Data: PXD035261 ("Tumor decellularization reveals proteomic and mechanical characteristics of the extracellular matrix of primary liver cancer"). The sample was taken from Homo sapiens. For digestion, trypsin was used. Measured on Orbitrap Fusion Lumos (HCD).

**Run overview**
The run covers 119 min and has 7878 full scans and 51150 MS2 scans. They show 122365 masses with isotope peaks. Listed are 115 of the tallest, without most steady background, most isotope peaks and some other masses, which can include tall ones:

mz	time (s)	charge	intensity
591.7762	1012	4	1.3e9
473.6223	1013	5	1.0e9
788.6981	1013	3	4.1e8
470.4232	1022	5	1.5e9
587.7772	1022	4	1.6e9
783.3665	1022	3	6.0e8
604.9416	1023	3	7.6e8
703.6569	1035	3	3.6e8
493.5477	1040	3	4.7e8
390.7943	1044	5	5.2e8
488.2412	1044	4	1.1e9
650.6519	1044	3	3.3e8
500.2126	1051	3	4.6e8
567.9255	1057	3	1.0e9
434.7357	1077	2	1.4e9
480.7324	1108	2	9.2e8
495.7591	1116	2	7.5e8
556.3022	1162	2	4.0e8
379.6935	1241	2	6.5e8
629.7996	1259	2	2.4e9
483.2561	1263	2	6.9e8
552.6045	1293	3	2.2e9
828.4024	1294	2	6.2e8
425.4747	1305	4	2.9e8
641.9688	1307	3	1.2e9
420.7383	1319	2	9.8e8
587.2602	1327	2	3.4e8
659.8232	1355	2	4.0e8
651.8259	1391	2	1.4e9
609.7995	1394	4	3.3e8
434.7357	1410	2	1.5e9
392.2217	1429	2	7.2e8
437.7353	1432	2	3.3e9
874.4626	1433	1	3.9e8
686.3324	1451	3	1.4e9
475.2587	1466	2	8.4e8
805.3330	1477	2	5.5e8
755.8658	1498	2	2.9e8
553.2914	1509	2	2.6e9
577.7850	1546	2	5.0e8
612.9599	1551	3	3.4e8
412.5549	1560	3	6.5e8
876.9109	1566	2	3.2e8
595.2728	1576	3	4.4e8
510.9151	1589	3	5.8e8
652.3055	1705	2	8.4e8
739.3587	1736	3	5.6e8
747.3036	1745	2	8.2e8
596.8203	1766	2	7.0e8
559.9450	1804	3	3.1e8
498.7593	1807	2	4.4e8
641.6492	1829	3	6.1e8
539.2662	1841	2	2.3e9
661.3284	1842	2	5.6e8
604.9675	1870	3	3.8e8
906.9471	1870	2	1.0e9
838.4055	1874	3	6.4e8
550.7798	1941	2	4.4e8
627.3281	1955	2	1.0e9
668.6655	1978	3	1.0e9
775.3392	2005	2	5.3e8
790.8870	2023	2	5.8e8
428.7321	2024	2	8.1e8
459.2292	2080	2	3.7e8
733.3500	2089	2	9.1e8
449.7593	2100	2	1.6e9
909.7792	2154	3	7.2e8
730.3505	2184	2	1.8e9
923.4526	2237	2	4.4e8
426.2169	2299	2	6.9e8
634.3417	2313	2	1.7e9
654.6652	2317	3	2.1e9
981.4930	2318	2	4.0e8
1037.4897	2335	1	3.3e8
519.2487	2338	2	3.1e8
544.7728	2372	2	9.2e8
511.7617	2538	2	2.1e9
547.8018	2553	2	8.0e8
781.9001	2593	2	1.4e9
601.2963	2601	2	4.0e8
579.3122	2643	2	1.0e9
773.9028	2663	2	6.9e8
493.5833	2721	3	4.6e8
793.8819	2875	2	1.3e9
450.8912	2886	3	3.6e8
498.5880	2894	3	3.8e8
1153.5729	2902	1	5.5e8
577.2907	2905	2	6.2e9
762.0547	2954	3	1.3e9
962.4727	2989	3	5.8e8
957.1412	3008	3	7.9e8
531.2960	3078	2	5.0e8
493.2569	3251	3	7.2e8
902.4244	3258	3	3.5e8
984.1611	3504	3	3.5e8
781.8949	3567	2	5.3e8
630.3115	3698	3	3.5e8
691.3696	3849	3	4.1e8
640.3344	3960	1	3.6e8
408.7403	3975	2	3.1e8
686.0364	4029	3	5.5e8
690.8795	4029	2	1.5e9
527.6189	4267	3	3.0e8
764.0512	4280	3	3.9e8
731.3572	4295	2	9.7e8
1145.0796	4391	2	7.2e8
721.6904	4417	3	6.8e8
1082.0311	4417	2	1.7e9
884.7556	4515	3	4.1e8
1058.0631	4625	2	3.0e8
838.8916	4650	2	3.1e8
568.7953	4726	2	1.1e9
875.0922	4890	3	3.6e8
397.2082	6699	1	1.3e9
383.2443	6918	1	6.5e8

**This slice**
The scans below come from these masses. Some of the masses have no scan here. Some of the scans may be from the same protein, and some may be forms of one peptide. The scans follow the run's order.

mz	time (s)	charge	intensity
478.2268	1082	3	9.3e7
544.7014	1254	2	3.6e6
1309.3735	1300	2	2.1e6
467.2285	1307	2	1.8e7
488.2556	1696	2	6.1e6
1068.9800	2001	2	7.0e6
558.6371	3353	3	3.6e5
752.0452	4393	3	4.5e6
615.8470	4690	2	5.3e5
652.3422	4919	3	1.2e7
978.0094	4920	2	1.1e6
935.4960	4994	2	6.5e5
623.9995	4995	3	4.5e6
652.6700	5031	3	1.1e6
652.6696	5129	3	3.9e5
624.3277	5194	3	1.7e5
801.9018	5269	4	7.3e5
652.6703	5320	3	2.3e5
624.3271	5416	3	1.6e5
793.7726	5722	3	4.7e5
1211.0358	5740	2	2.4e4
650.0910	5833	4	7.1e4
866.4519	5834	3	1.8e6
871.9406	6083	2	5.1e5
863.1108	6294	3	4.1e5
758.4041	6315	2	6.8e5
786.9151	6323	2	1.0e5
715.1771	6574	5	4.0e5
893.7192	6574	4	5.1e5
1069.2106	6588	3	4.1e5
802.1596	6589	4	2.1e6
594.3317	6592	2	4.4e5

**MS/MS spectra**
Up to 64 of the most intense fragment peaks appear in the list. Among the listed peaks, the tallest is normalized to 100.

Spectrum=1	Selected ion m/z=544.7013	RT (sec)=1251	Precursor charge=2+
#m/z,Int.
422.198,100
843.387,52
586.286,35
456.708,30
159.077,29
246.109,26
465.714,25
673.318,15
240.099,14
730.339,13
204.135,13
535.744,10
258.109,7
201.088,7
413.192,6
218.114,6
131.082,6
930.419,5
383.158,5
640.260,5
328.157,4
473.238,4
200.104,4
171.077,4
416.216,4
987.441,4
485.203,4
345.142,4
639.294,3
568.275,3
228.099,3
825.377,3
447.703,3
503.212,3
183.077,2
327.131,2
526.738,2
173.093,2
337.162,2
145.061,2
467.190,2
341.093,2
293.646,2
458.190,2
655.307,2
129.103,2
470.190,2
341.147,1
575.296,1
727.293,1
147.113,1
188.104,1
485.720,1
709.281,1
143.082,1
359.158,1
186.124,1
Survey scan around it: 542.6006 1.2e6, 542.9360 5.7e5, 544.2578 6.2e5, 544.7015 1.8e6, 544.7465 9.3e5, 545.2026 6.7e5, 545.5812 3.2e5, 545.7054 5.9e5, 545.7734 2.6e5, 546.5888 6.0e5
Peak annotations: no ion series assigned
First choice: unidentified

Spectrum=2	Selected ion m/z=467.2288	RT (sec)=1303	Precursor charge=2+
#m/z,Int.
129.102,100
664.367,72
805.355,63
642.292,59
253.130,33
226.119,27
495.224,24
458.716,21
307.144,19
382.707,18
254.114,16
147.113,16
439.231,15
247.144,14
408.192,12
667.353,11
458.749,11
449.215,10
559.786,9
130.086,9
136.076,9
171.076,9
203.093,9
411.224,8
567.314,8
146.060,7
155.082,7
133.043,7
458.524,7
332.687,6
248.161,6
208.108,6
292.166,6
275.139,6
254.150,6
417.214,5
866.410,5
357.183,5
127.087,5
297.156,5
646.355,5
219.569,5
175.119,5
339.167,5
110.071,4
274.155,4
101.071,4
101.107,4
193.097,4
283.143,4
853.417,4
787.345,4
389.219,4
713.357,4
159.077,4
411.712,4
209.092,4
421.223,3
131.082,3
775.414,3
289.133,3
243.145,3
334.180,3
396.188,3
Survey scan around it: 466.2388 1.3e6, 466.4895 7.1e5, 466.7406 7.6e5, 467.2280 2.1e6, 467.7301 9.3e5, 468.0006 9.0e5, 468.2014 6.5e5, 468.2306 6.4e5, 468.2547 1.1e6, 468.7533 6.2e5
Peak annotations:
mz,ion
101.107,a1
129.102,y1-H2O
130.086,y1-NH3
133.043,imm(C(cam))
136.076,imm(Y)
147.113,y1
274.155,b2-H2O
275.139,b2-NH3
289.133,y2-H2O
292.166,b2
307.144,y2
408.192,y3
421.223,b3-H2O
439.231,b3
458.716,prec-NH3²⁺
495.224,y4
642.292,y5
787.345,b6
805.355,y6
First choice: KYFSTC(cam)K (very high)
From: Periostin (POSTN, Q15063)

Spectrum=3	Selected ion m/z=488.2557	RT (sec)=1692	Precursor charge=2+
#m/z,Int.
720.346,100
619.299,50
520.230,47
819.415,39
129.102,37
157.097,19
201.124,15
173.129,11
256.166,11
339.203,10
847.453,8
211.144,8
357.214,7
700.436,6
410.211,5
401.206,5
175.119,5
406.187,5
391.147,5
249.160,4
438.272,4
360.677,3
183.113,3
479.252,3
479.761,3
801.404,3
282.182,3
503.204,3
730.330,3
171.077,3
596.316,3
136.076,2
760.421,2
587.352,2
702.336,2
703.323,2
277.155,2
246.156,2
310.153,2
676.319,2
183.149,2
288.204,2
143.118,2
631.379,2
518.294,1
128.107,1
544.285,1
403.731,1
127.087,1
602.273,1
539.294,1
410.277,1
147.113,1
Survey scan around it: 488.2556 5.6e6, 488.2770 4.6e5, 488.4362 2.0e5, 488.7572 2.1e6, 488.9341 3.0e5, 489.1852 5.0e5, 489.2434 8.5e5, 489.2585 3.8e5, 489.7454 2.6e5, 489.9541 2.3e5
Peak annotations:
mz,ion
129.102,a2
157.097,b2
173.129,VT-CO internal
175.119,y1
183.113,VT-H2O internal
201.124,VT internal
246.156,y2
256.166,b3
310.153,y5²⁺
339.203,b4-H2O
357.214,b4
360.677,y6²⁺
401.206,y7-H2O²⁺
406.187,y3
410.211,y7²⁺
438.272,b5-H2O
479.252,prec-H2O²⁺
503.204,y4-NH3
520.230,y4
602.273,y5-NH3
619.299,y5
702.336,y6-H2O
703.323,y6-NH3
720.346,y6
819.415,y7
First choice: GVVTVNC(cam)AR (very high)
From: Periostin (POSTN, Q15063)

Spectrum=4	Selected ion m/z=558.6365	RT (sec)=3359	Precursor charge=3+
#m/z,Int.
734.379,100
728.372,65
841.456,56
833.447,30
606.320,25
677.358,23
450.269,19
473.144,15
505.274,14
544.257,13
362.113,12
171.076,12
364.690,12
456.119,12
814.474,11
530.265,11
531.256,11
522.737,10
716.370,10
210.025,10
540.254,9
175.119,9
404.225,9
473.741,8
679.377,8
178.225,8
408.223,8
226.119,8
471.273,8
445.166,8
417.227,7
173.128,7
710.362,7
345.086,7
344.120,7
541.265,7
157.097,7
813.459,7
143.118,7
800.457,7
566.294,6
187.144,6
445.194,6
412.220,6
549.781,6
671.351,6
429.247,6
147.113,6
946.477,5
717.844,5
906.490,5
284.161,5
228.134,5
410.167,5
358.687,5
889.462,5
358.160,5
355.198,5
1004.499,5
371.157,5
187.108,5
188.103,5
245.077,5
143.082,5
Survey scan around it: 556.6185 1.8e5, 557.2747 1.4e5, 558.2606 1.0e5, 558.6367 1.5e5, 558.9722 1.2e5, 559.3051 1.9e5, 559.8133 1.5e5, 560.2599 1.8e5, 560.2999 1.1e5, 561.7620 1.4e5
Peak annotations:
mz,ion
157.097,VG internal
175.119,y1
228.134,VGA internal
358.687,y7-H2O²⁺
364.690,b7²⁺
404.225,y3
408.223,y8-H2O²⁺
417.227,y8²⁺
505.274,y4
540.254,b5-H2O
606.320,y5
671.351,b6
677.358,y6
710.362,b7-H2O
716.370,y7-H2O
728.372,b7
734.379,y7
813.459,a8
833.447,y8
841.456,b8
First choice: HVYGTLGIVGATTTQR (very high)
From: Periostin (POSTN, Q15063)

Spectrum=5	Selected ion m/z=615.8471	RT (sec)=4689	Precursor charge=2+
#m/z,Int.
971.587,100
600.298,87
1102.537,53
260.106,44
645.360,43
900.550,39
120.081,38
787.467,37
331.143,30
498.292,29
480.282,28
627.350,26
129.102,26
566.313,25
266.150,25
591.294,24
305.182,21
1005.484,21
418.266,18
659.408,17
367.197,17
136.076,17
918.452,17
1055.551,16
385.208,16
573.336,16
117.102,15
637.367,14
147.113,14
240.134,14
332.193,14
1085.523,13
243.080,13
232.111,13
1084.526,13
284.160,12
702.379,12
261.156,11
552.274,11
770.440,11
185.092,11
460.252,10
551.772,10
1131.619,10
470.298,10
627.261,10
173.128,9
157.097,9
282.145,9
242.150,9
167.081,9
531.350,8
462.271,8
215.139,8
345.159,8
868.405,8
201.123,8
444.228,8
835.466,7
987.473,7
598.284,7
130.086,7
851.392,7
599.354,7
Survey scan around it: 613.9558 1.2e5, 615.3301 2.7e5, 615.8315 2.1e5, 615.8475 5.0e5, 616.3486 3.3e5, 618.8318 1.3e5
Peak annotations:
mz,ion
129.102,y1-H2O
130.086,y1-NH3
147.113,y1
232.111,a2
260.106,b2
305.182,y3
331.143,b3
345.159,C(cam)AL internal
418.266,y4
444.228,b4
531.350,y5
566.313,y10²⁺
659.408,y6
770.440,y7-NH3
787.467,y7
900.550,y8
971.587,y9
1131.619,y10
First choice: VC(cam)ALQQILGTK (very high)
From: Periostin (POSTN, Q15063)

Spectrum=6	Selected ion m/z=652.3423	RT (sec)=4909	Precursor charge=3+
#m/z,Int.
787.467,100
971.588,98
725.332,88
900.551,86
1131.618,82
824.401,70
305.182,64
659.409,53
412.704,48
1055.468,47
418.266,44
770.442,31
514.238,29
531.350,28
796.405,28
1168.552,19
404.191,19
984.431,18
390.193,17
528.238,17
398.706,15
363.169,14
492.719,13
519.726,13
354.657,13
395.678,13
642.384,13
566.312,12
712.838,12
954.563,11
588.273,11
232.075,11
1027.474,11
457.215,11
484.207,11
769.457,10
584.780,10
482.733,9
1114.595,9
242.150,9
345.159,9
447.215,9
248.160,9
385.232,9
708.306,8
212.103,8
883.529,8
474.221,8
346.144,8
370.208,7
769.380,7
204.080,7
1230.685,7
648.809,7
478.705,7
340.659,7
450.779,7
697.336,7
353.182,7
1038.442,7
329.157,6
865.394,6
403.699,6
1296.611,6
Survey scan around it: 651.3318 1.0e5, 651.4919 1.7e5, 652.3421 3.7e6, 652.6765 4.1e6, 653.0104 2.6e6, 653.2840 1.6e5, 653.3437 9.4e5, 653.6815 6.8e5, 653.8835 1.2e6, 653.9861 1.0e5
Against scan 5, this peptide measures about 724.33 Da heavier. Shared peaks include that scan's y4, y5, y6, y7, y8, y9, y10 and y10²⁺. Shifted by that mass: that scan's b2 to 984.431 (b9 here), b3 to 1055.468 (b10 here), b4 to 1168.552 (b11 here).
Peak annotations:
mz,ion
204.080,C(cam)A-CO internal
212.103,PN internal
232.075,C(cam)A internal
242.150,LQ internal
248.160,y2
305.182,y3
329.157,b3
345.159,C(cam)AL internal
354.657,b7-NH3²⁺
363.169,b7²⁺
370.208,LQQ internal
385.232,y7-H2O²⁺
403.699,b8-H2O²⁺
404.191,b8-NH3²⁺
412.704,b8²⁺
418.266,y4
450.779,y8²⁺
457.215,b4
484.207,b9-NH3²⁺
492.719,b9²⁺
514.238,b5
519.726,b10-NH3²⁺
528.238,b10²⁺
531.350,y5
566.312,y10²⁺
584.780,b11²⁺
642.384,y6-NH3
648.809,b12²⁺
659.409,y6
697.336,a7
708.306,b7-NH3
712.838,b13²⁺
725.332,b7
769.380,b14²⁺
769.457,y7-H2O
770.442,y7-NH3
787.467,y7
796.405,a8
824.401,b8
883.529,y8-NH3
900.551,y8
954.563,y9-NH3
971.588,y9
984.431,b9
1027.474,a10
1038.442,b10-NH3
1055.468,b10
1114.595,y10-NH3
1131.618,y10
1168.552,b11
1230.685,y11
1296.611,b12
First choice: GRDQGPNVC(cam)ALQQILGTK (very high)
From: Periostin (POSTN, Q15063)

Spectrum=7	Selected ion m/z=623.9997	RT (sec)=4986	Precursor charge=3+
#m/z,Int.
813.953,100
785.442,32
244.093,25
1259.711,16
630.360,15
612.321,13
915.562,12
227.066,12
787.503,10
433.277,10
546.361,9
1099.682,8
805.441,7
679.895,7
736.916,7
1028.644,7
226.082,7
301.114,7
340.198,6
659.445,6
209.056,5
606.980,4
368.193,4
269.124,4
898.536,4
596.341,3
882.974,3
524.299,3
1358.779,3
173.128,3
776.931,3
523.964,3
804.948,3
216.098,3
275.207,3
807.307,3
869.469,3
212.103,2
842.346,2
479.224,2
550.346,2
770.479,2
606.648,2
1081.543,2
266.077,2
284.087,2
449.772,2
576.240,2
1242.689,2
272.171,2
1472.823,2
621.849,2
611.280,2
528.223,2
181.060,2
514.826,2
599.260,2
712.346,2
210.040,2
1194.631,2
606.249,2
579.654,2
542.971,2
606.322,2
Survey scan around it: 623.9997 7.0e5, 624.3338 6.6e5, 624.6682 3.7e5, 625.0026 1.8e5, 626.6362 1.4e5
Peak annotations:
mz,ion
212.103,PN internal
216.098,a2
226.082,b2-H2O
227.066,b2-NH3
244.093,b2
269.124,GPN internal
275.207,y2
284.087,b3-NH3
301.114,b3
368.193,GPNV internal
433.277,y4
449.772,y8-NH3²⁺
514.826,y9²⁺
523.964,y14³⁺
524.299,y14³⁺ 13C
542.971,y15³⁺
546.361,y5
550.346,y10²⁺
611.280,b6
621.849,y11-NH3²⁺
630.360,y11²⁺
659.445,y6
679.895,y12²⁺
736.916,y13²⁺
770.479,y7-NH3
776.931,y14-NH3²⁺
785.442,y14²⁺
787.503,y7
804.948,y15-H2O²⁺
805.441,y15-NH3²⁺
813.953,y15²⁺
842.346,b8
869.469,y16-NH3²⁺
898.536,y8-NH3
915.562,y8
1028.644,y9
1099.682,y10
1242.689,y11-NH3
1259.711,y11
1358.779,y12
1472.823,y13
First choice: DQGPNVC(cam)ALQQILGTKK (very high)
From: Periostin (POSTN, Q15063)

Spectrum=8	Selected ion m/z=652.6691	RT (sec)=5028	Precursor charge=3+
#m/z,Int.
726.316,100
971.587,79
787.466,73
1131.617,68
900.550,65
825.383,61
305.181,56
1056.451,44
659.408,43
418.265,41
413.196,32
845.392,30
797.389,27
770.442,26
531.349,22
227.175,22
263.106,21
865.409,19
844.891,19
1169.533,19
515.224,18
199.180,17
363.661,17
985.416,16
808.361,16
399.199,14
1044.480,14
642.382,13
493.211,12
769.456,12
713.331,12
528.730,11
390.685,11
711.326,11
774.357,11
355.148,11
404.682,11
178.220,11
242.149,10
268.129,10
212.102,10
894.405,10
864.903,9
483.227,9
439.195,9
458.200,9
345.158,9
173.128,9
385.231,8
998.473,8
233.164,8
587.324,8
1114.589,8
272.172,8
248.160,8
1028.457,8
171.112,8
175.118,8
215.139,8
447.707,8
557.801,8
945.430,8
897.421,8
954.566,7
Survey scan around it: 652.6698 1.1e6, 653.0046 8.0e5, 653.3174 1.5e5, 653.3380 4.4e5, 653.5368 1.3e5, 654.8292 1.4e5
Relative to scan 6, the neutral mass is about 0.98 Da heavier. Recurring here: that scan's y3, y4, y5, y6, y7, y8, y9 and y10. Moved by the same mass, divided by the ion's charge: that scan's b4 to 458.200, b5 to 515.224, b7 to 726.316, b7²⁺ to 363.661, b8 to 825.383.
Peak annotations:
mz,ion
171.112,LG internal
199.180,IL-CO internal
212.102,PN internal
227.175,IL internal
242.149,LQ internal
248.160,y2
305.181,y3
345.158,C(cam)AL internal
355.148,b7-NH3²⁺
363.661,b7²⁺
385.231,y7-H2O²⁺
404.682,b8-NH3²⁺
413.196,b8²⁺
418.265,y4
458.200,b4
493.211,b9²⁺
515.224,b5
528.730,b10²⁺
531.349,y5
557.801,y10-NH3²⁺
642.382,y6-NH3
659.408,y6
713.331,b13²⁺
726.316,b7
769.456,y7-H2O
770.442,y7-NH3
787.466,y7
797.389,a8
808.361,b8-NH3
825.383,b8
900.550,y8
954.566,y9-NH3
971.587,y9
985.416,b9
1028.457,a10
1056.451,b10
1114.589,y10-NH3
1131.617,y10
1169.533,b11
First choice: GRDQ(deam)GPNVC(cam)ALQQILGTK (high)
From: Periostin (POSTN, Q15063)

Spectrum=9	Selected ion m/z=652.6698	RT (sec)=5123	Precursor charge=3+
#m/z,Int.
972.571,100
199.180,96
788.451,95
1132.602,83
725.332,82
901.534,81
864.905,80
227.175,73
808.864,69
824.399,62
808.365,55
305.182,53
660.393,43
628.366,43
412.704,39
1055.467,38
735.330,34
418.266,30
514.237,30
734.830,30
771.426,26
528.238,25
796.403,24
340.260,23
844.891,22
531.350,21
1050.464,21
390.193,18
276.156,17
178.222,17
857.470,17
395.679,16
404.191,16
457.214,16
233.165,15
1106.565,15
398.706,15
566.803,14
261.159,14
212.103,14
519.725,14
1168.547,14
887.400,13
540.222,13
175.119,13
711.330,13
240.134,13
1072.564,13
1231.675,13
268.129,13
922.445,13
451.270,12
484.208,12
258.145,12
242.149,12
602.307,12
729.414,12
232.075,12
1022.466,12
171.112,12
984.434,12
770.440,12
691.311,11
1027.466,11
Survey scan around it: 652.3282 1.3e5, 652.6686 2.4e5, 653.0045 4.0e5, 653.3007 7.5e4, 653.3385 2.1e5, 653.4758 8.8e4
Same precursor as scan 8, but 2 min later. A modification may sit on another residue here, which would move the fragments between the two sites. The peaks in common include scan 8's y3, y4 and y5.
Peak annotations:
mz,ion
171.112,LG internal
199.180,IL-CO internal
212.103,PN internal
227.175,IL internal
232.075,C(cam)A internal
242.149,LQ internal
305.182,y3
404.191,b8-NH3²⁺
412.704,b8²⁺
418.266,y4
451.270,y8²⁺
457.214,b4
484.208,b9-NH3²⁺
514.237,b5
519.725,b10-NH3²⁺
528.238,b10²⁺
531.350,y5
566.803,y10²⁺
660.393,y6
725.332,b7
770.440,y7-H2O
771.426,y7-NH3
788.451,y7
796.403,a8
824.399,b8
901.534,y8
972.571,y9
984.434,b9
1027.466,a10
1055.467,b10
1132.602,y10
1168.547,b11
1231.675,y11
First choice: GRDQGPNVC(cam)ALQQ(deam)ILGTK (very high)
From: Periostin (POSTN, Q15063)

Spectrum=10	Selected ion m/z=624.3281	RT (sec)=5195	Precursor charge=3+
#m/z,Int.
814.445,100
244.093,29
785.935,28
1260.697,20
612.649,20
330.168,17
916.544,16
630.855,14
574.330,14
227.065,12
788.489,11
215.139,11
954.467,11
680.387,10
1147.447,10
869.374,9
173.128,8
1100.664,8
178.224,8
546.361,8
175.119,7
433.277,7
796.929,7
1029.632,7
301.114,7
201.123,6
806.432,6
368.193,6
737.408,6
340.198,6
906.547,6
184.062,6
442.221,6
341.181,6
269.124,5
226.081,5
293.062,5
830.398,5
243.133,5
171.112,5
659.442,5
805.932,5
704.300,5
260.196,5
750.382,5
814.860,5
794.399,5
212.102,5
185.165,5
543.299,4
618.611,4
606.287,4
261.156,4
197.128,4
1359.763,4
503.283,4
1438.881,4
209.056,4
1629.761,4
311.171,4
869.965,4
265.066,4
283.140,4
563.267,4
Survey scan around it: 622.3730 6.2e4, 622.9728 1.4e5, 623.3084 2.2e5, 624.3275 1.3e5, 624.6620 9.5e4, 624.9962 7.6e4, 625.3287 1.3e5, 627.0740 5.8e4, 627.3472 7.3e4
Against scan 7, this peptide measures about 0.99 Da heavier. Shared peaks include that scan's b2, b3, y4, y5 and y6. Moved by the same mass: that scan's y7 to 788.489, y8 to 916.544, y9 to 1029.632, y10 to 1100.664, y11 to 1260.697.
Peak annotations:
mz,ion
171.112,LG internal
212.102,PN internal
215.139,Q(deam)I-CO internal
226.081,b2-H2O
227.065,b2-NH3
243.133,Q(deam)I internal
244.093,b2
269.124,GPN internal
283.140,QGP internal
301.114,b3
311.171,PNV internal
368.193,GPNV internal
433.277,y4
543.299,y15³⁺
546.361,y5
630.855,y11²⁺
659.442,y6
680.387,y12²⁺
737.408,y13²⁺
785.935,y14²⁺
788.489,y7
805.932,y15-NH3²⁺
806.432,y15-NH3²⁺ 13C
814.445,y15²⁺
869.965,y16-NH3²⁺
916.544,y8
1029.632,y9
1100.664,y10
1260.697,y11
1359.763,y12
First choice: DQGPNVC(cam)ALQQ(deam)ILGTKK (high)
From: Periostin (POSTN, Q15063)

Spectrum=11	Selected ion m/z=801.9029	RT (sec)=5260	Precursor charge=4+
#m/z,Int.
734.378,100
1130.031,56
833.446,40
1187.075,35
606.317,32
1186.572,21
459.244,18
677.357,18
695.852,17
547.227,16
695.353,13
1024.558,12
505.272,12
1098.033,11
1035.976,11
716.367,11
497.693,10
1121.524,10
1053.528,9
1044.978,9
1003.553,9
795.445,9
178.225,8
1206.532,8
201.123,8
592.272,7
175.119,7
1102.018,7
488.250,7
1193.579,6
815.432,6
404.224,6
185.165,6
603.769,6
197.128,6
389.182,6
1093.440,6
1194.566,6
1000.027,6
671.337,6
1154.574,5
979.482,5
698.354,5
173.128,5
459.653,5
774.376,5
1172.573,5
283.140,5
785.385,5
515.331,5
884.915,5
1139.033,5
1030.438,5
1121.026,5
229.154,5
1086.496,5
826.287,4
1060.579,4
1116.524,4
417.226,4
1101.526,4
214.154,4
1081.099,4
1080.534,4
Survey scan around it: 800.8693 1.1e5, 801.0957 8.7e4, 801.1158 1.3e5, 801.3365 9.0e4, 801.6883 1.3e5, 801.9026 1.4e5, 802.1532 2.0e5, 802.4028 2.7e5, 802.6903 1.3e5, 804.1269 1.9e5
Relative to scan 4, this peptide measures about 1530.69 Da heavier. Recurring here: that scan's y1, y3, y4, y5, y6, y7, y8 and y8²⁺. Shifted by that mass, divided by the ion's charge: that scan's b7²⁺ to 1130.031 (b21²⁺ here).
Peak annotations:
mz,ion
175.119,y1
404.224,y3
417.226,y8²⁺
488.250,y4-NH3
497.693,b9²⁺
505.272,y4
547.227,b10²⁺
603.769,b11²⁺
606.317,y5
677.357,y6
716.367,y7-H2O
734.378,y7
815.432,y8-H2O
826.287,b7
833.446,y8
1000.027,y19²⁺
1003.553,y10
1035.976,b19-H2O²⁺
1044.978,b19²⁺
1093.440,b10
1101.526,b20²⁺
1102.018,b20²⁺ 13C
1121.026,b21-H2O²⁺
1121.524,b21-NH3²⁺
1130.031,b21²⁺
1186.572,b22²⁺
1187.075,b22²⁺ 13C
1206.532,b11
First choice: M(ox)EGM(ox)KGC(cam)PAVLPIDHVYGTLGIVGATTTQR (high)
From: Periostin (POSTN, Q15063)

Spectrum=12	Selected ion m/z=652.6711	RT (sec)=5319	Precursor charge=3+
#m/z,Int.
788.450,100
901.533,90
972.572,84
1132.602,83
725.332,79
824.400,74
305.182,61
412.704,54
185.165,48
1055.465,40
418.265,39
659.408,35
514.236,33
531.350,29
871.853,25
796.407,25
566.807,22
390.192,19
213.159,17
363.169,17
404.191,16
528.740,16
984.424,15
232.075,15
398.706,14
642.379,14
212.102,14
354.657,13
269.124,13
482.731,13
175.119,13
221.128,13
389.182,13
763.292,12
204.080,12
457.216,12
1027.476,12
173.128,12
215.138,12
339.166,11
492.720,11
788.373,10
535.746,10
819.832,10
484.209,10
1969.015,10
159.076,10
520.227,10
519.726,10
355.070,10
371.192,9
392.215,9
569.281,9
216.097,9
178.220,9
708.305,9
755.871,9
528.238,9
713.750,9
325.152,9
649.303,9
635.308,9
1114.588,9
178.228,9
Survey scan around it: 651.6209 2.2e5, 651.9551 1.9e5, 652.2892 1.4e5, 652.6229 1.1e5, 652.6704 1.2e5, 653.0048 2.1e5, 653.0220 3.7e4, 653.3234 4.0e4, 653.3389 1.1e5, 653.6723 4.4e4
The same precursor as scan 9, but 3 min later. A modification may sit on another residue here, which would move the fragments between the two sites. Recurring here: scan 9's y3, y4, y5, y7, y8, y9, y10 and y10²⁺.
Peak annotations:
mz,ion
159.076,GT internal
204.080,C(cam)A-CO internal
212.102,PN internal
232.075,C(cam)A internal
269.124,GPN internal
305.182,y3
354.657,b7-NH3²⁺
363.169,b7²⁺
371.192,LQ(deam)Q internal
404.191,b8-NH3²⁺
412.704,b8²⁺
418.265,y4
457.216,b4
484.209,b9-NH3²⁺
492.720,b9²⁺
514.236,b5
519.726,b10-NH3²⁺
520.227,b10-NH3²⁺ 13C
528.238,b10²⁺
531.350,y5
566.807,y10²⁺
642.379,y6-NH3
649.303,b12²⁺
659.408,y6
708.305,b7-NH3
725.332,b7
788.450,y7
796.407,a8
824.400,b8
901.533,y8
972.572,y9
984.424,b9
1027.476,a10
1055.465,b10
1114.588,y10-H2O
1132.602,y10
First choice: GRDQGPNVC(cam)ALQ(deam)QILGTK (very high)
From: Periostin (POSTN, Q15063)

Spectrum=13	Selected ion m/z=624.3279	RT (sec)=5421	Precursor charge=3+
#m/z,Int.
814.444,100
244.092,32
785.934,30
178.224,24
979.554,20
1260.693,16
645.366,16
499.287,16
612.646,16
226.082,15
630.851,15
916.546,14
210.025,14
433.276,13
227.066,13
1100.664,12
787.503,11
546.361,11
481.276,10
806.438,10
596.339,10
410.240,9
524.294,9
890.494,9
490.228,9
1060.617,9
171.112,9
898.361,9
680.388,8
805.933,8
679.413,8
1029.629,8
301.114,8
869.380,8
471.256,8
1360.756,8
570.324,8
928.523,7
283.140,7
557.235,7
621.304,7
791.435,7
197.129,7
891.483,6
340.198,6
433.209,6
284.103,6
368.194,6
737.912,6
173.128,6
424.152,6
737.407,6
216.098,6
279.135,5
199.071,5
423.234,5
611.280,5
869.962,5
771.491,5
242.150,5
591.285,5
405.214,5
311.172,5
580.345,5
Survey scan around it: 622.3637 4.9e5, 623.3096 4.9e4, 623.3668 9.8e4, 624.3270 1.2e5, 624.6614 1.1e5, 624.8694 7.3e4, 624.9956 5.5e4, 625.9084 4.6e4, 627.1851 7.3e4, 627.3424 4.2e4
The same precursor as scan 10, but 4 min later. A modification may sit on another residue here, which would move the fragments between the two sites. Shared peaks include that scan's y9, y10, y11, y11²⁺, y12²⁺, y13²⁺, y14²⁺ and y15²⁺.
Peak annotations:
mz,ion
171.112,LG internal
216.098,a2
226.082,b2-H2O
227.066,b2-NH3
242.150,QI internal
244.092,b2
283.140,QGP internal
301.114,b3
311.172,PNV internal
368.194,GPNV internal
433.276,y4
524.294,y14³⁺
546.361,y5
611.280,b6
630.851,y11²⁺
680.388,y12²⁺
737.407,y13²⁺
737.912,y13²⁺ 13C
785.934,y14²⁺
787.503,y7
805.933,y15-NH3²⁺
806.438,y15-NH3²⁺ 13C
814.444,y15²⁺
869.962,y16-NH3²⁺
916.546,y8
1029.629,y9
1100.664,y10
1260.693,y11
First choice: DQGPNVC(cam)ALQ(deam)QILGTKK (high)
From: Periostin (POSTN, Q15063)

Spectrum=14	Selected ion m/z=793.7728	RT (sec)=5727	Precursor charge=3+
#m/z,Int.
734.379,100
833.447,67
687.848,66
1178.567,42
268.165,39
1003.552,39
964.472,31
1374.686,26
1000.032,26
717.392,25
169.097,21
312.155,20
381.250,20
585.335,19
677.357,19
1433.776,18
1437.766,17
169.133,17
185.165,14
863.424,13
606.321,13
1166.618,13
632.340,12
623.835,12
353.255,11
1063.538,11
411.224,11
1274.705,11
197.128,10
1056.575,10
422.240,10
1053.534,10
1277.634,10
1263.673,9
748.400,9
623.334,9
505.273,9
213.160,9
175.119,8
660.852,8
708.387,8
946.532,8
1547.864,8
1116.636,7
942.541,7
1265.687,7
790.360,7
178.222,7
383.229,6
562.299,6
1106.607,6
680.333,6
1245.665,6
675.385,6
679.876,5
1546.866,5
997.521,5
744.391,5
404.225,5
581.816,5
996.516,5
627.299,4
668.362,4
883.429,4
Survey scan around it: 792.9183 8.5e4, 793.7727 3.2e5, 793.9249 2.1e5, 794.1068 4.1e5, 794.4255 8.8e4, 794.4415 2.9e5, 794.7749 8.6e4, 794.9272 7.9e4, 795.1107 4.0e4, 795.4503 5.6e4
Relative to scan 4, this peptide measures about 705.41 Da heavier. The peaks in common include scan 4's y1, y3, y4, y5, y6, y7 and y8. Moved by the same mass, divided by the ion's charge: scan 4's b7 to 1433.776 (b14 here), b7²⁺ to 717.392 (b14²⁺ here), b8 to 1546.866 (b15 here).
Peak annotations:
mz,ion
169.097,b2
175.119,y1
185.165,VL-CO internal
213.160,VL internal
268.165,b3
353.255,a4
381.250,b4
404.225,y3
422.240,b8²⁺
505.273,y4
562.299,PIDHV internal
581.816,b11²⁺
606.321,y5
623.334,b12-H2O²⁺
623.835,b12-H2O²⁺ 13C
632.340,b12²⁺
677.357,y6
679.876,b13-H2O²⁺
708.387,b14-H2O²⁺
717.392,b14²⁺
734.379,y7
833.447,y8
942.541,b9
946.532,y9
1000.032,y19²⁺
1003.552,y10
1056.575,y20²⁺
1116.636,y11
1245.665,b12-H2O
1263.673,b12
1274.705,y13
1433.776,b14
1437.766,y14
1546.866,b15
1547.864,b15 13C
First choice: PAVLPIDHVYGTLGIVGATTTQR (very high)
From: Periostin (POSTN, Q15063)

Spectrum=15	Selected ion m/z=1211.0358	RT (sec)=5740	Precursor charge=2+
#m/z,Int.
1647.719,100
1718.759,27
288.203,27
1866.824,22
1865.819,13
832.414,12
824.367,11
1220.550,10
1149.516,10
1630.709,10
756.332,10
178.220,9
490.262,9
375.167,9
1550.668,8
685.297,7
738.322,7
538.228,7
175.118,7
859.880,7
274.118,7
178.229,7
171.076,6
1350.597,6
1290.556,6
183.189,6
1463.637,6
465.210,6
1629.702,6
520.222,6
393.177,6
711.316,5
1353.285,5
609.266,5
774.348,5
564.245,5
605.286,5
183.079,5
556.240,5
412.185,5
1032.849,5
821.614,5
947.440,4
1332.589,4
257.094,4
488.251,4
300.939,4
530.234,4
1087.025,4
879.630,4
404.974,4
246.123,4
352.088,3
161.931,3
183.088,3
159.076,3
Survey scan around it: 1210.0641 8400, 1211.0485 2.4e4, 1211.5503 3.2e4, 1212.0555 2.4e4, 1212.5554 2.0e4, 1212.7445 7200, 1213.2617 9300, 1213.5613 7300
Peak annotations:
mz,ion
175.118,y1
274.118,b3-H2O
288.203,y2
375.167,b4-H2O
393.177,b4
412.185,FTY internal
490.262,y4
538.228,b5-H2O
556.240,b5
605.286,y5
685.297,b6-H2O
756.332,b7-H2O
774.348,b7
824.367,y14²⁺
832.414,y7
859.880,y15²⁺
947.440,y8
1149.516,y9
1220.550,y10
1463.637,y12
1550.668,y13
1629.702,y14-H2O
1630.709,y14-NH3
1647.719,y14
1718.759,y15
1865.819,y16
1866.824,y16 13C
First choice: GSFTYFAPSNEAW(ox)DNLDSDIR (high)
From: Periostin (POSTN, Q15063)

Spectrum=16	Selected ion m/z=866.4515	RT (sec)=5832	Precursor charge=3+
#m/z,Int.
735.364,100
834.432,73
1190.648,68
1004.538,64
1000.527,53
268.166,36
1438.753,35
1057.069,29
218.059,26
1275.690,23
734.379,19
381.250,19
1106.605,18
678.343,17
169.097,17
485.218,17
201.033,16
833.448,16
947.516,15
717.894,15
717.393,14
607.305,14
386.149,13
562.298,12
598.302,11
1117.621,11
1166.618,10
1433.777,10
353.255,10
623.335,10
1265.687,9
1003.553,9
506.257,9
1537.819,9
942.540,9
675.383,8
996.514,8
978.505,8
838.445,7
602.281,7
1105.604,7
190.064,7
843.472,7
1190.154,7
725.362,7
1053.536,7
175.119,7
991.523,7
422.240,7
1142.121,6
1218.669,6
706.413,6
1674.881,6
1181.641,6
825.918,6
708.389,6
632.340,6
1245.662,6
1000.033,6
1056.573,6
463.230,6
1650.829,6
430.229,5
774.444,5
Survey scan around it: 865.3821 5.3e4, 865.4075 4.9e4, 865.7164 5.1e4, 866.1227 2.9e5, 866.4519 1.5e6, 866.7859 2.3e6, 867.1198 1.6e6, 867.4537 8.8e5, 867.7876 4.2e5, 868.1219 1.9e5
Peak annotations:
mz,ion
169.097,PA internal
175.119,y1
190.064,a2
218.059,b2
268.166,PAV internal
381.250,PAVL internal
386.149,b4
463.230,PIDH internal
485.218,b5
506.257,y4
562.298,PIDHV internal
598.302,b6
607.305,y5
678.343,y6
725.362,PIDHVY internal
735.364,y7
825.918,b16²⁺
834.432,y8
947.516,y9
991.523,y19-H2O²⁺
1000.527,y19²⁺
1004.538,y10
1057.069,y20²⁺
1106.605,y21²⁺
1117.621,y11
1142.121,y22²⁺
1181.641,y23-H2O²⁺
1190.648,y23²⁺
1218.669,y12
1275.690,y13
1438.753,y14
1537.819,y15
1650.829,b16
1674.881,y16
First choice: GC(cam)PAVLPIDHVYGTLGIVGATTTQ(deam)R (high)
From: Periostin (POSTN, Q15063)

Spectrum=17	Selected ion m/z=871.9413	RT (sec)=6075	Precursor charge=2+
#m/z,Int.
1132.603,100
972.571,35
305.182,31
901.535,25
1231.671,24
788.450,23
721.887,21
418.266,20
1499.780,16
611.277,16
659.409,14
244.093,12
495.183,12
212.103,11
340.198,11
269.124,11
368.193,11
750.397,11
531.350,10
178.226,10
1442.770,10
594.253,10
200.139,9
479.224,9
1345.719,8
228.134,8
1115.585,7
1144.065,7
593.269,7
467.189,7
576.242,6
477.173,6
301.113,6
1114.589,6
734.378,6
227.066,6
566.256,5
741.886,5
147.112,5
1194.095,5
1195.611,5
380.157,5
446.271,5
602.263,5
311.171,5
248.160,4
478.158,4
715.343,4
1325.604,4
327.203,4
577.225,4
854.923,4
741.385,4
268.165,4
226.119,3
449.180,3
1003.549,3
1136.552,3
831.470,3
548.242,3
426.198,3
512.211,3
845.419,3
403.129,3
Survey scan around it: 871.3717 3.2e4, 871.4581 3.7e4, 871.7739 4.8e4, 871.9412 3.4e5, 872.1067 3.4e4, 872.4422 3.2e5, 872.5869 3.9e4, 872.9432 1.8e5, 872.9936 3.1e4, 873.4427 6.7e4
Compared with scan 13, the neutral mass is about 128.09 Da lighter. Shared peaks include scan 13's b2, b3 and b6. Shifted by that mass: scan 13's y4 to 305.182 (y3 here), y5 to 418.266 (y4 here), y7 to 659.409 (y6 here), y8 to 788.450 (y7 here), y9 to 901.535 (y8 here).
Peak annotations:
mz,ion
147.112,y1
212.103,PN internal
227.066,b2-NH3
244.093,b2
248.160,y2
269.124,GPN internal
301.113,b3
305.182,y3
311.171,PNV internal
368.193,GPNV internal
380.157,b4-H2O
418.266,y4
495.183,b5-NH3
512.211,b5
531.350,y5
593.269,b6-H2O
594.253,b6-NH3
611.277,b6
659.409,y6
721.887,y13²⁺
741.385,y14-H2O²⁺
741.886,y14-NH3²⁺
750.397,y14²⁺
788.450,y7
901.535,y8
972.571,y9
1114.589,y10-H2O
1115.585,y10-NH3
1132.603,y10
1231.671,y11
1325.604,b12
1345.719,y12
1442.770,y13
1499.780,y14
First choice: DQGPNVC(cam)ALQ(deam)QILGTK (very high)
From: Periostin (POSTN, Q15063)

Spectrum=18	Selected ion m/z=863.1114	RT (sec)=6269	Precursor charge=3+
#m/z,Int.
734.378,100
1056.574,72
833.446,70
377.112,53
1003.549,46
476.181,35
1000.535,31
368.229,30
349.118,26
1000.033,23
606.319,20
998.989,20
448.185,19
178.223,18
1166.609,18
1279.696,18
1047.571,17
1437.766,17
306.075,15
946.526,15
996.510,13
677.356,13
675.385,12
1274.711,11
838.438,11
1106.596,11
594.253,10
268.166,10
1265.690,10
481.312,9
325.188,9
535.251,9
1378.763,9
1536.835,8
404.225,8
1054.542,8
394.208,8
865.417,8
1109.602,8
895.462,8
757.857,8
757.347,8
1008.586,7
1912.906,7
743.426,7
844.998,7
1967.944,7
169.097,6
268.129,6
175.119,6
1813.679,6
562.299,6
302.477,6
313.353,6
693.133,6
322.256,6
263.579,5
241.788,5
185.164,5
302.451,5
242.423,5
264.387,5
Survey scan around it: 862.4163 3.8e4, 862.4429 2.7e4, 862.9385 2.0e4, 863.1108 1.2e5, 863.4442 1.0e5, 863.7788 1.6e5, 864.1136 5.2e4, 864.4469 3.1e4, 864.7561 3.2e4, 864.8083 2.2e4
Compared with scan 14, the neutral mass is about 208.02 Da heavier. The peaks in common include scan 14's y7, y8, y9, y10, y13, y14, y19²⁺ and y20²⁺. Moved by the same mass: that scan's b2 to 377.112 (b4 here), b3 to 476.181 (b5 here).
Peak annotations:
mz,ion
169.097,PA internal
175.119,y1
268.166,PAV internal
306.075,b3
349.118,a4
377.112,b4
404.225,y3
448.185,a5
476.181,b5
562.299,PIDHV internal
606.319,y5
677.356,y6
734.378,y7
833.446,y8
946.526,y9
1000.033,y19²⁺
1000.535,y19²⁺ 13C
1003.549,y10
1047.571,y20-H2O²⁺
1056.574,y20²⁺
1274.711,y13
1437.766,y14
1536.835,y15
First choice: GC(triox)PAVLPIDHVYGTLGIVGATTTQR (high)
From: Periostin (POSTN, Q15063)

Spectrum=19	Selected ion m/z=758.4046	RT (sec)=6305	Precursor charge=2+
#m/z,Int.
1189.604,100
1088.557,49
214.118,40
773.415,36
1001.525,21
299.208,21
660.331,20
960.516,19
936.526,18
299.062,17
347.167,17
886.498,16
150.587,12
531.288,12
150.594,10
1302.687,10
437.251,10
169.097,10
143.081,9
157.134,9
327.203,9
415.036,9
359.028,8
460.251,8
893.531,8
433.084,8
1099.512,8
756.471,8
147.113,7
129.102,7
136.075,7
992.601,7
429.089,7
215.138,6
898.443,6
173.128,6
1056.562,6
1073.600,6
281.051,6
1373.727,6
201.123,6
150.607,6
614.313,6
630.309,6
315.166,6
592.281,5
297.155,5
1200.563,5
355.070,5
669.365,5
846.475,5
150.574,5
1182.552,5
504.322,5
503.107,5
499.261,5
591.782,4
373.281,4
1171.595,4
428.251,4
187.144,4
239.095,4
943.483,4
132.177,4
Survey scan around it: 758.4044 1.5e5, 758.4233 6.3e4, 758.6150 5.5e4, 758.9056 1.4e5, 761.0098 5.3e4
Peak annotations:
mz,ion
143.081,b2
187.144,IT-CO internal
214.118,b3
215.138,IT internal
299.208,a4
327.203,b4
347.167,y3
428.251,b5
460.251,y4
531.288,y5
630.309,b7
660.331,y6
773.415,y7
886.498,y8
1001.525,y9
1056.562,b11
1088.557,y10
1171.595,y11-H2O
1189.604,y11
1302.687,y12
1373.727,y13
First choice: AAAITSDILEALGRD (very high)
From: Periostin (POSTN, Q15063)

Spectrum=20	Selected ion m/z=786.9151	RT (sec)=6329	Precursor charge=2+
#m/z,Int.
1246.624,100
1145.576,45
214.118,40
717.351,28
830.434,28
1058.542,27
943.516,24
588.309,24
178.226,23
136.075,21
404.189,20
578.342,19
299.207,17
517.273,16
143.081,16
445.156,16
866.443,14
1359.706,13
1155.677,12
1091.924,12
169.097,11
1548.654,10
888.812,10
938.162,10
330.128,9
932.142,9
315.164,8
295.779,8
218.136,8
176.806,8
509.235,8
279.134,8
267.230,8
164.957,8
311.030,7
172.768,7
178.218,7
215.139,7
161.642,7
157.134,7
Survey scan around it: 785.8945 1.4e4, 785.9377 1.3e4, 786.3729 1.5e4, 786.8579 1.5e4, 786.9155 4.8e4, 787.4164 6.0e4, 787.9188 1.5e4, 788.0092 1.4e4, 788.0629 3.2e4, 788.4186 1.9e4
Compared with scan 19, the neutral mass is about 57.02 Da heavier. The peaks in common include that scan's b2 and b3. Shifted by that mass: that scan's y3 to 404.189 (y4 here), y4 to 517.273 (y5 here), y5 to 588.309 (y6 here), y6 to 717.351 (y7 here), y7 to 830.434 (y8 here).
Peak annotations:
mz,ion
143.081,b2
214.118,b3
215.139,IT internal
404.189,y4
517.273,y5
588.309,y6
717.351,y7
830.434,y8
943.516,y9
1058.542,y10
1145.576,y11
1246.624,y12
1359.706,y13
First choice: AAAITSDILEALGRDG (very high)
From: Periostin (POSTN, Q15063)

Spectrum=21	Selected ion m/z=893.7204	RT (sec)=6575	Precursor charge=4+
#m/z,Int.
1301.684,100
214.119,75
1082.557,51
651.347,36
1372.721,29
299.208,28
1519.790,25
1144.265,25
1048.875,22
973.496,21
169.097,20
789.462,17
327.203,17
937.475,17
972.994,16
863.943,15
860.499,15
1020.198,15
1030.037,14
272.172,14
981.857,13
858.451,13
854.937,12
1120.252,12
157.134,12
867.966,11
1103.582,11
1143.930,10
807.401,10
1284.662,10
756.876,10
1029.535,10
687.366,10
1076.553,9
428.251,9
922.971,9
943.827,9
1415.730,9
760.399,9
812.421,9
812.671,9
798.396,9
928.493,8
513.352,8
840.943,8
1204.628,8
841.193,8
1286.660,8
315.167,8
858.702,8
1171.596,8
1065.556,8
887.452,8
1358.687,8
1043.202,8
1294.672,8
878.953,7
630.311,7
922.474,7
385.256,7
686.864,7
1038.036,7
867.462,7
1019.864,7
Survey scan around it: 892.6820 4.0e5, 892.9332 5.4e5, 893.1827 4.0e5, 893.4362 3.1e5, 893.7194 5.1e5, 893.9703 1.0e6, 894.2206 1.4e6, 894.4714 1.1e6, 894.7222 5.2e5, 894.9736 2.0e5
Relative to scan 19, this peptide measures about 2056.06 Da heavier. The peaks in common include that scan's b3, b4, b5 and b7.
Peak annotations:
mz,ion
169.097,AP internal
214.119,b3
272.172,y2
299.208,a4
327.203,b4
385.256,y3
428.251,b5
513.352,y4
630.311,b7
651.347,y11²⁺
686.864,y12²⁺
687.366,y12²⁺ 13C
760.399,y13²⁺
789.462,y6
858.451,y15-H2O²⁺
860.499,y7
867.462,y15²⁺
867.966,y15²⁺ 13C
943.827,y25³⁺
1019.864,y27³⁺
1020.198,y27³⁺ 13C
1038.036,y18²⁺
1048.875,y28³⁺
1082.557,y29³⁺
1103.582,y9
1120.252,y30³⁺
1143.930,y31³⁺
1144.265,y31³⁺ 13C
1204.628,y10
1284.662,y11-NH3
1301.684,y11
1358.687,y24²⁺
1372.721,y12
1519.790,y13
First choice: AAAITSDILEALGRDGHFTLFAPTNEAFEKLPR (very high)
From: Periostin (POSTN, Q15063)

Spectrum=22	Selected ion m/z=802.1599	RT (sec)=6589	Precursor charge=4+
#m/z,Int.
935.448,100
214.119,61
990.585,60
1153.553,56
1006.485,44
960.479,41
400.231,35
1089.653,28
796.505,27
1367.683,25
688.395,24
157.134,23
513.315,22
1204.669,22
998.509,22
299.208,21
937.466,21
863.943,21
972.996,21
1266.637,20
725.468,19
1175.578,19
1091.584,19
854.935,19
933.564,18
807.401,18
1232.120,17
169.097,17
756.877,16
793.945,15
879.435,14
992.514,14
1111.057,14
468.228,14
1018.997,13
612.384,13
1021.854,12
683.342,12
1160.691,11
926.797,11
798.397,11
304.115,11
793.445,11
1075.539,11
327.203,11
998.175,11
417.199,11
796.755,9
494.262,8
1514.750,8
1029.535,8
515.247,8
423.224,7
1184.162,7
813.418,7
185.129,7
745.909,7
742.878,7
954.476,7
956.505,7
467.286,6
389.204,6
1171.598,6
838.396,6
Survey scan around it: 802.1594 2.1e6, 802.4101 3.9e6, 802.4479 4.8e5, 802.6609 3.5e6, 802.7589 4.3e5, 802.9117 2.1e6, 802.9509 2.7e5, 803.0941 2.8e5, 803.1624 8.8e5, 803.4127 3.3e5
Compared with scan 21, the neutral mass is about 366.24 Da lighter. Shared peaks include that scan's b3 and b4. Shifted by that mass, divided by the ion's charge: scan 21's y6 to 423.224 (y3 here), y7 to 494.262 (y4 here), y10 to 838.396 (y7 here), y11 to 935.448 (y8 here), y11²⁺ to 468.228 (y8²⁺ here).
Peak annotations:
mz,ion
157.134,AI-CO internal
169.097,AP internal
185.129,AI internal
214.119,b3
299.208,a4
304.115,TSD internal
327.203,b4
417.199,ITSD internal
423.224,y3
468.228,y8²⁺
494.262,y4
838.396,y7
926.797,y25³⁺
935.448,y8
960.479,y26³⁺
998.175,y27³⁺
998.509,y27³⁺ 13C
1006.485,y9
1018.997,y18²⁺
1021.854,y28³⁺
1075.539,y19²⁺
1111.057,y20²⁺
1153.553,y10
1175.578,y21²⁺
1232.120,y22²⁺
1266.637,y11
1367.683,y12
1514.750,y13
First choice: AAAITSDILEALGRDGHFTLFAPTNEAFEK (very high)
From: Periostin (POSTN, Q15063)

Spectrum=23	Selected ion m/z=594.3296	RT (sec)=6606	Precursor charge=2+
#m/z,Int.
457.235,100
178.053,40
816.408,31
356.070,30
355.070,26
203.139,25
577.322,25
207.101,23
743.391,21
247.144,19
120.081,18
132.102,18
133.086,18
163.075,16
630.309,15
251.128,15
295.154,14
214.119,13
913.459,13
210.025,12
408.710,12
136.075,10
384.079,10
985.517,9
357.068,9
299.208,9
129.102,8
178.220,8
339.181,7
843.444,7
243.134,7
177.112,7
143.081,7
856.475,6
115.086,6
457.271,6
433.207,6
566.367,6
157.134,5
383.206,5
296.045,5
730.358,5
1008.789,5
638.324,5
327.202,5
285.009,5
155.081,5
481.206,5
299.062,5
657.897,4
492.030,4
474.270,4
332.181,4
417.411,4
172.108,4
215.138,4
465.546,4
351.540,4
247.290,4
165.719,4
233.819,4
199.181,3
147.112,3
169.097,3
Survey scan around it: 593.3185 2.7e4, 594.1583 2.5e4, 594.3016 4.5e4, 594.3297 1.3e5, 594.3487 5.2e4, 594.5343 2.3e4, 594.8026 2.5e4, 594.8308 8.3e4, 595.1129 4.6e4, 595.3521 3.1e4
Relative to scan 19, this peptide measures about 328.15 Da lighter. The peaks in common include scan 19's b2, b3, b4 and b7. Shifted by that mass: scan 19's y4 to 132.102 (y1 here), y5 to 203.139 (y2 here), y6 to 332.181 (y3 here).
Peak annotations:
mz,ion
115.086,a2
132.102,y1
143.081,b2
203.139,y2
214.119,b3
299.208,a4
327.202,b4
332.181,y3
630.309,b7
743.391,b8
843.444,y8-H2O
856.475,b9
985.517,b10
First choice: AAAITSDILEAL (very high)
From: Periostin (POSTN, Q15063)

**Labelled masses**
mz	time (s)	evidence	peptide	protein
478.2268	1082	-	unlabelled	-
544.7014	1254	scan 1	unlabelled	-
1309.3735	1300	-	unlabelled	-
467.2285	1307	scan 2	KYFSTC(cam)K	POSTN
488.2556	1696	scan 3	GVVTVNC(cam)AR	POSTN
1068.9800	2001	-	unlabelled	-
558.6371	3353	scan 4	HVYGTLGIVGATTTQR	POSTN
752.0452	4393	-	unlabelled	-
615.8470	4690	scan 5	VC(cam)ALQQILGTK	POSTN
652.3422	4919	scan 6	GRDQGPNVC(cam)ALQQILGTK	POSTN
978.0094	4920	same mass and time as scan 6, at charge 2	GRDQGPNVC(cam)ALQQILGTK	POSTN
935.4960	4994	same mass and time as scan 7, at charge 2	DQGPNVC(cam)ALQQILGTKK	POSTN
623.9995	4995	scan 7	DQGPNVC(cam)ALQQILGTKK	POSTN
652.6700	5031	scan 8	GRDQ(deam)GPNVC(cam)ALQQILGTK	POSTN
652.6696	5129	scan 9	GRDQGPNVC(cam)ALQQ(deam)ILGTK	POSTN
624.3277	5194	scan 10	DQGPNVC(cam)ALQQ(deam)ILGTKK	POSTN
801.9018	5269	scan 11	M(ox)EGM(ox)KGC(cam)PAVLPIDHVYGTLGIVGATTTQR	POSTN
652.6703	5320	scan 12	GRDQGPNVC(cam)ALQ(deam)QILGTK	POSTN
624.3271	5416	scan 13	DQGPNVC(cam)ALQ(deam)QILGTKK	POSTN
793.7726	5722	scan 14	PAVLPIDHVYGTLGIVGATTTQR	POSTN
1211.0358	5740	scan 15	GSFTYFAPSNEAW(ox)DNLDSDIR	POSTN
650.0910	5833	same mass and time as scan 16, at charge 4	GC(cam)PAVLPIDHVYGTLGIVGATTTQ(deam)R	POSTN
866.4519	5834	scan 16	GC(cam)PAVLPIDHVYGTLGIVGATTTQ(deam)R	POSTN
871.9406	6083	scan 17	DQGPNVC(cam)ALQ(deam)QILGTK	POSTN
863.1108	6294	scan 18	GC(triox)PAVLPIDHVYGTLGIVGATTTQR	POSTN
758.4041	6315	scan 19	AAAITSDILEALGRD	POSTN
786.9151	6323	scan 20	AAAITSDILEALGRDG	POSTN
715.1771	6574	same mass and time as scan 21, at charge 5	AAAITSDILEALGRDGHFTLFAPTNEAFEKLPR	POSTN
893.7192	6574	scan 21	AAAITSDILEALGRDGHFTLFAPTNEAFEKLPR	POSTN
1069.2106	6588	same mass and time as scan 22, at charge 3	AAAITSDILEALGRDGHFTLFAPTNEAFEK	POSTN
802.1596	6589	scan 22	AAAITSDILEALGRDGHFTLFAPTNEAFEK	POSTN
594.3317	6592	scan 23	AAAITSDILEAL	POSTN

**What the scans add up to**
- Scans 2, 3, 4, 5, 6, 7, 8, 9, 10, 11, 12, 13, 14, 15, 16, 17, 18, 19, 20, 21, 22 and 23: 16 peptides of Periostin (POSTN, Q15063). These scans cover residues 36-61, 86-115, 130-150, 202-210 and 252-284 of its 836 residues.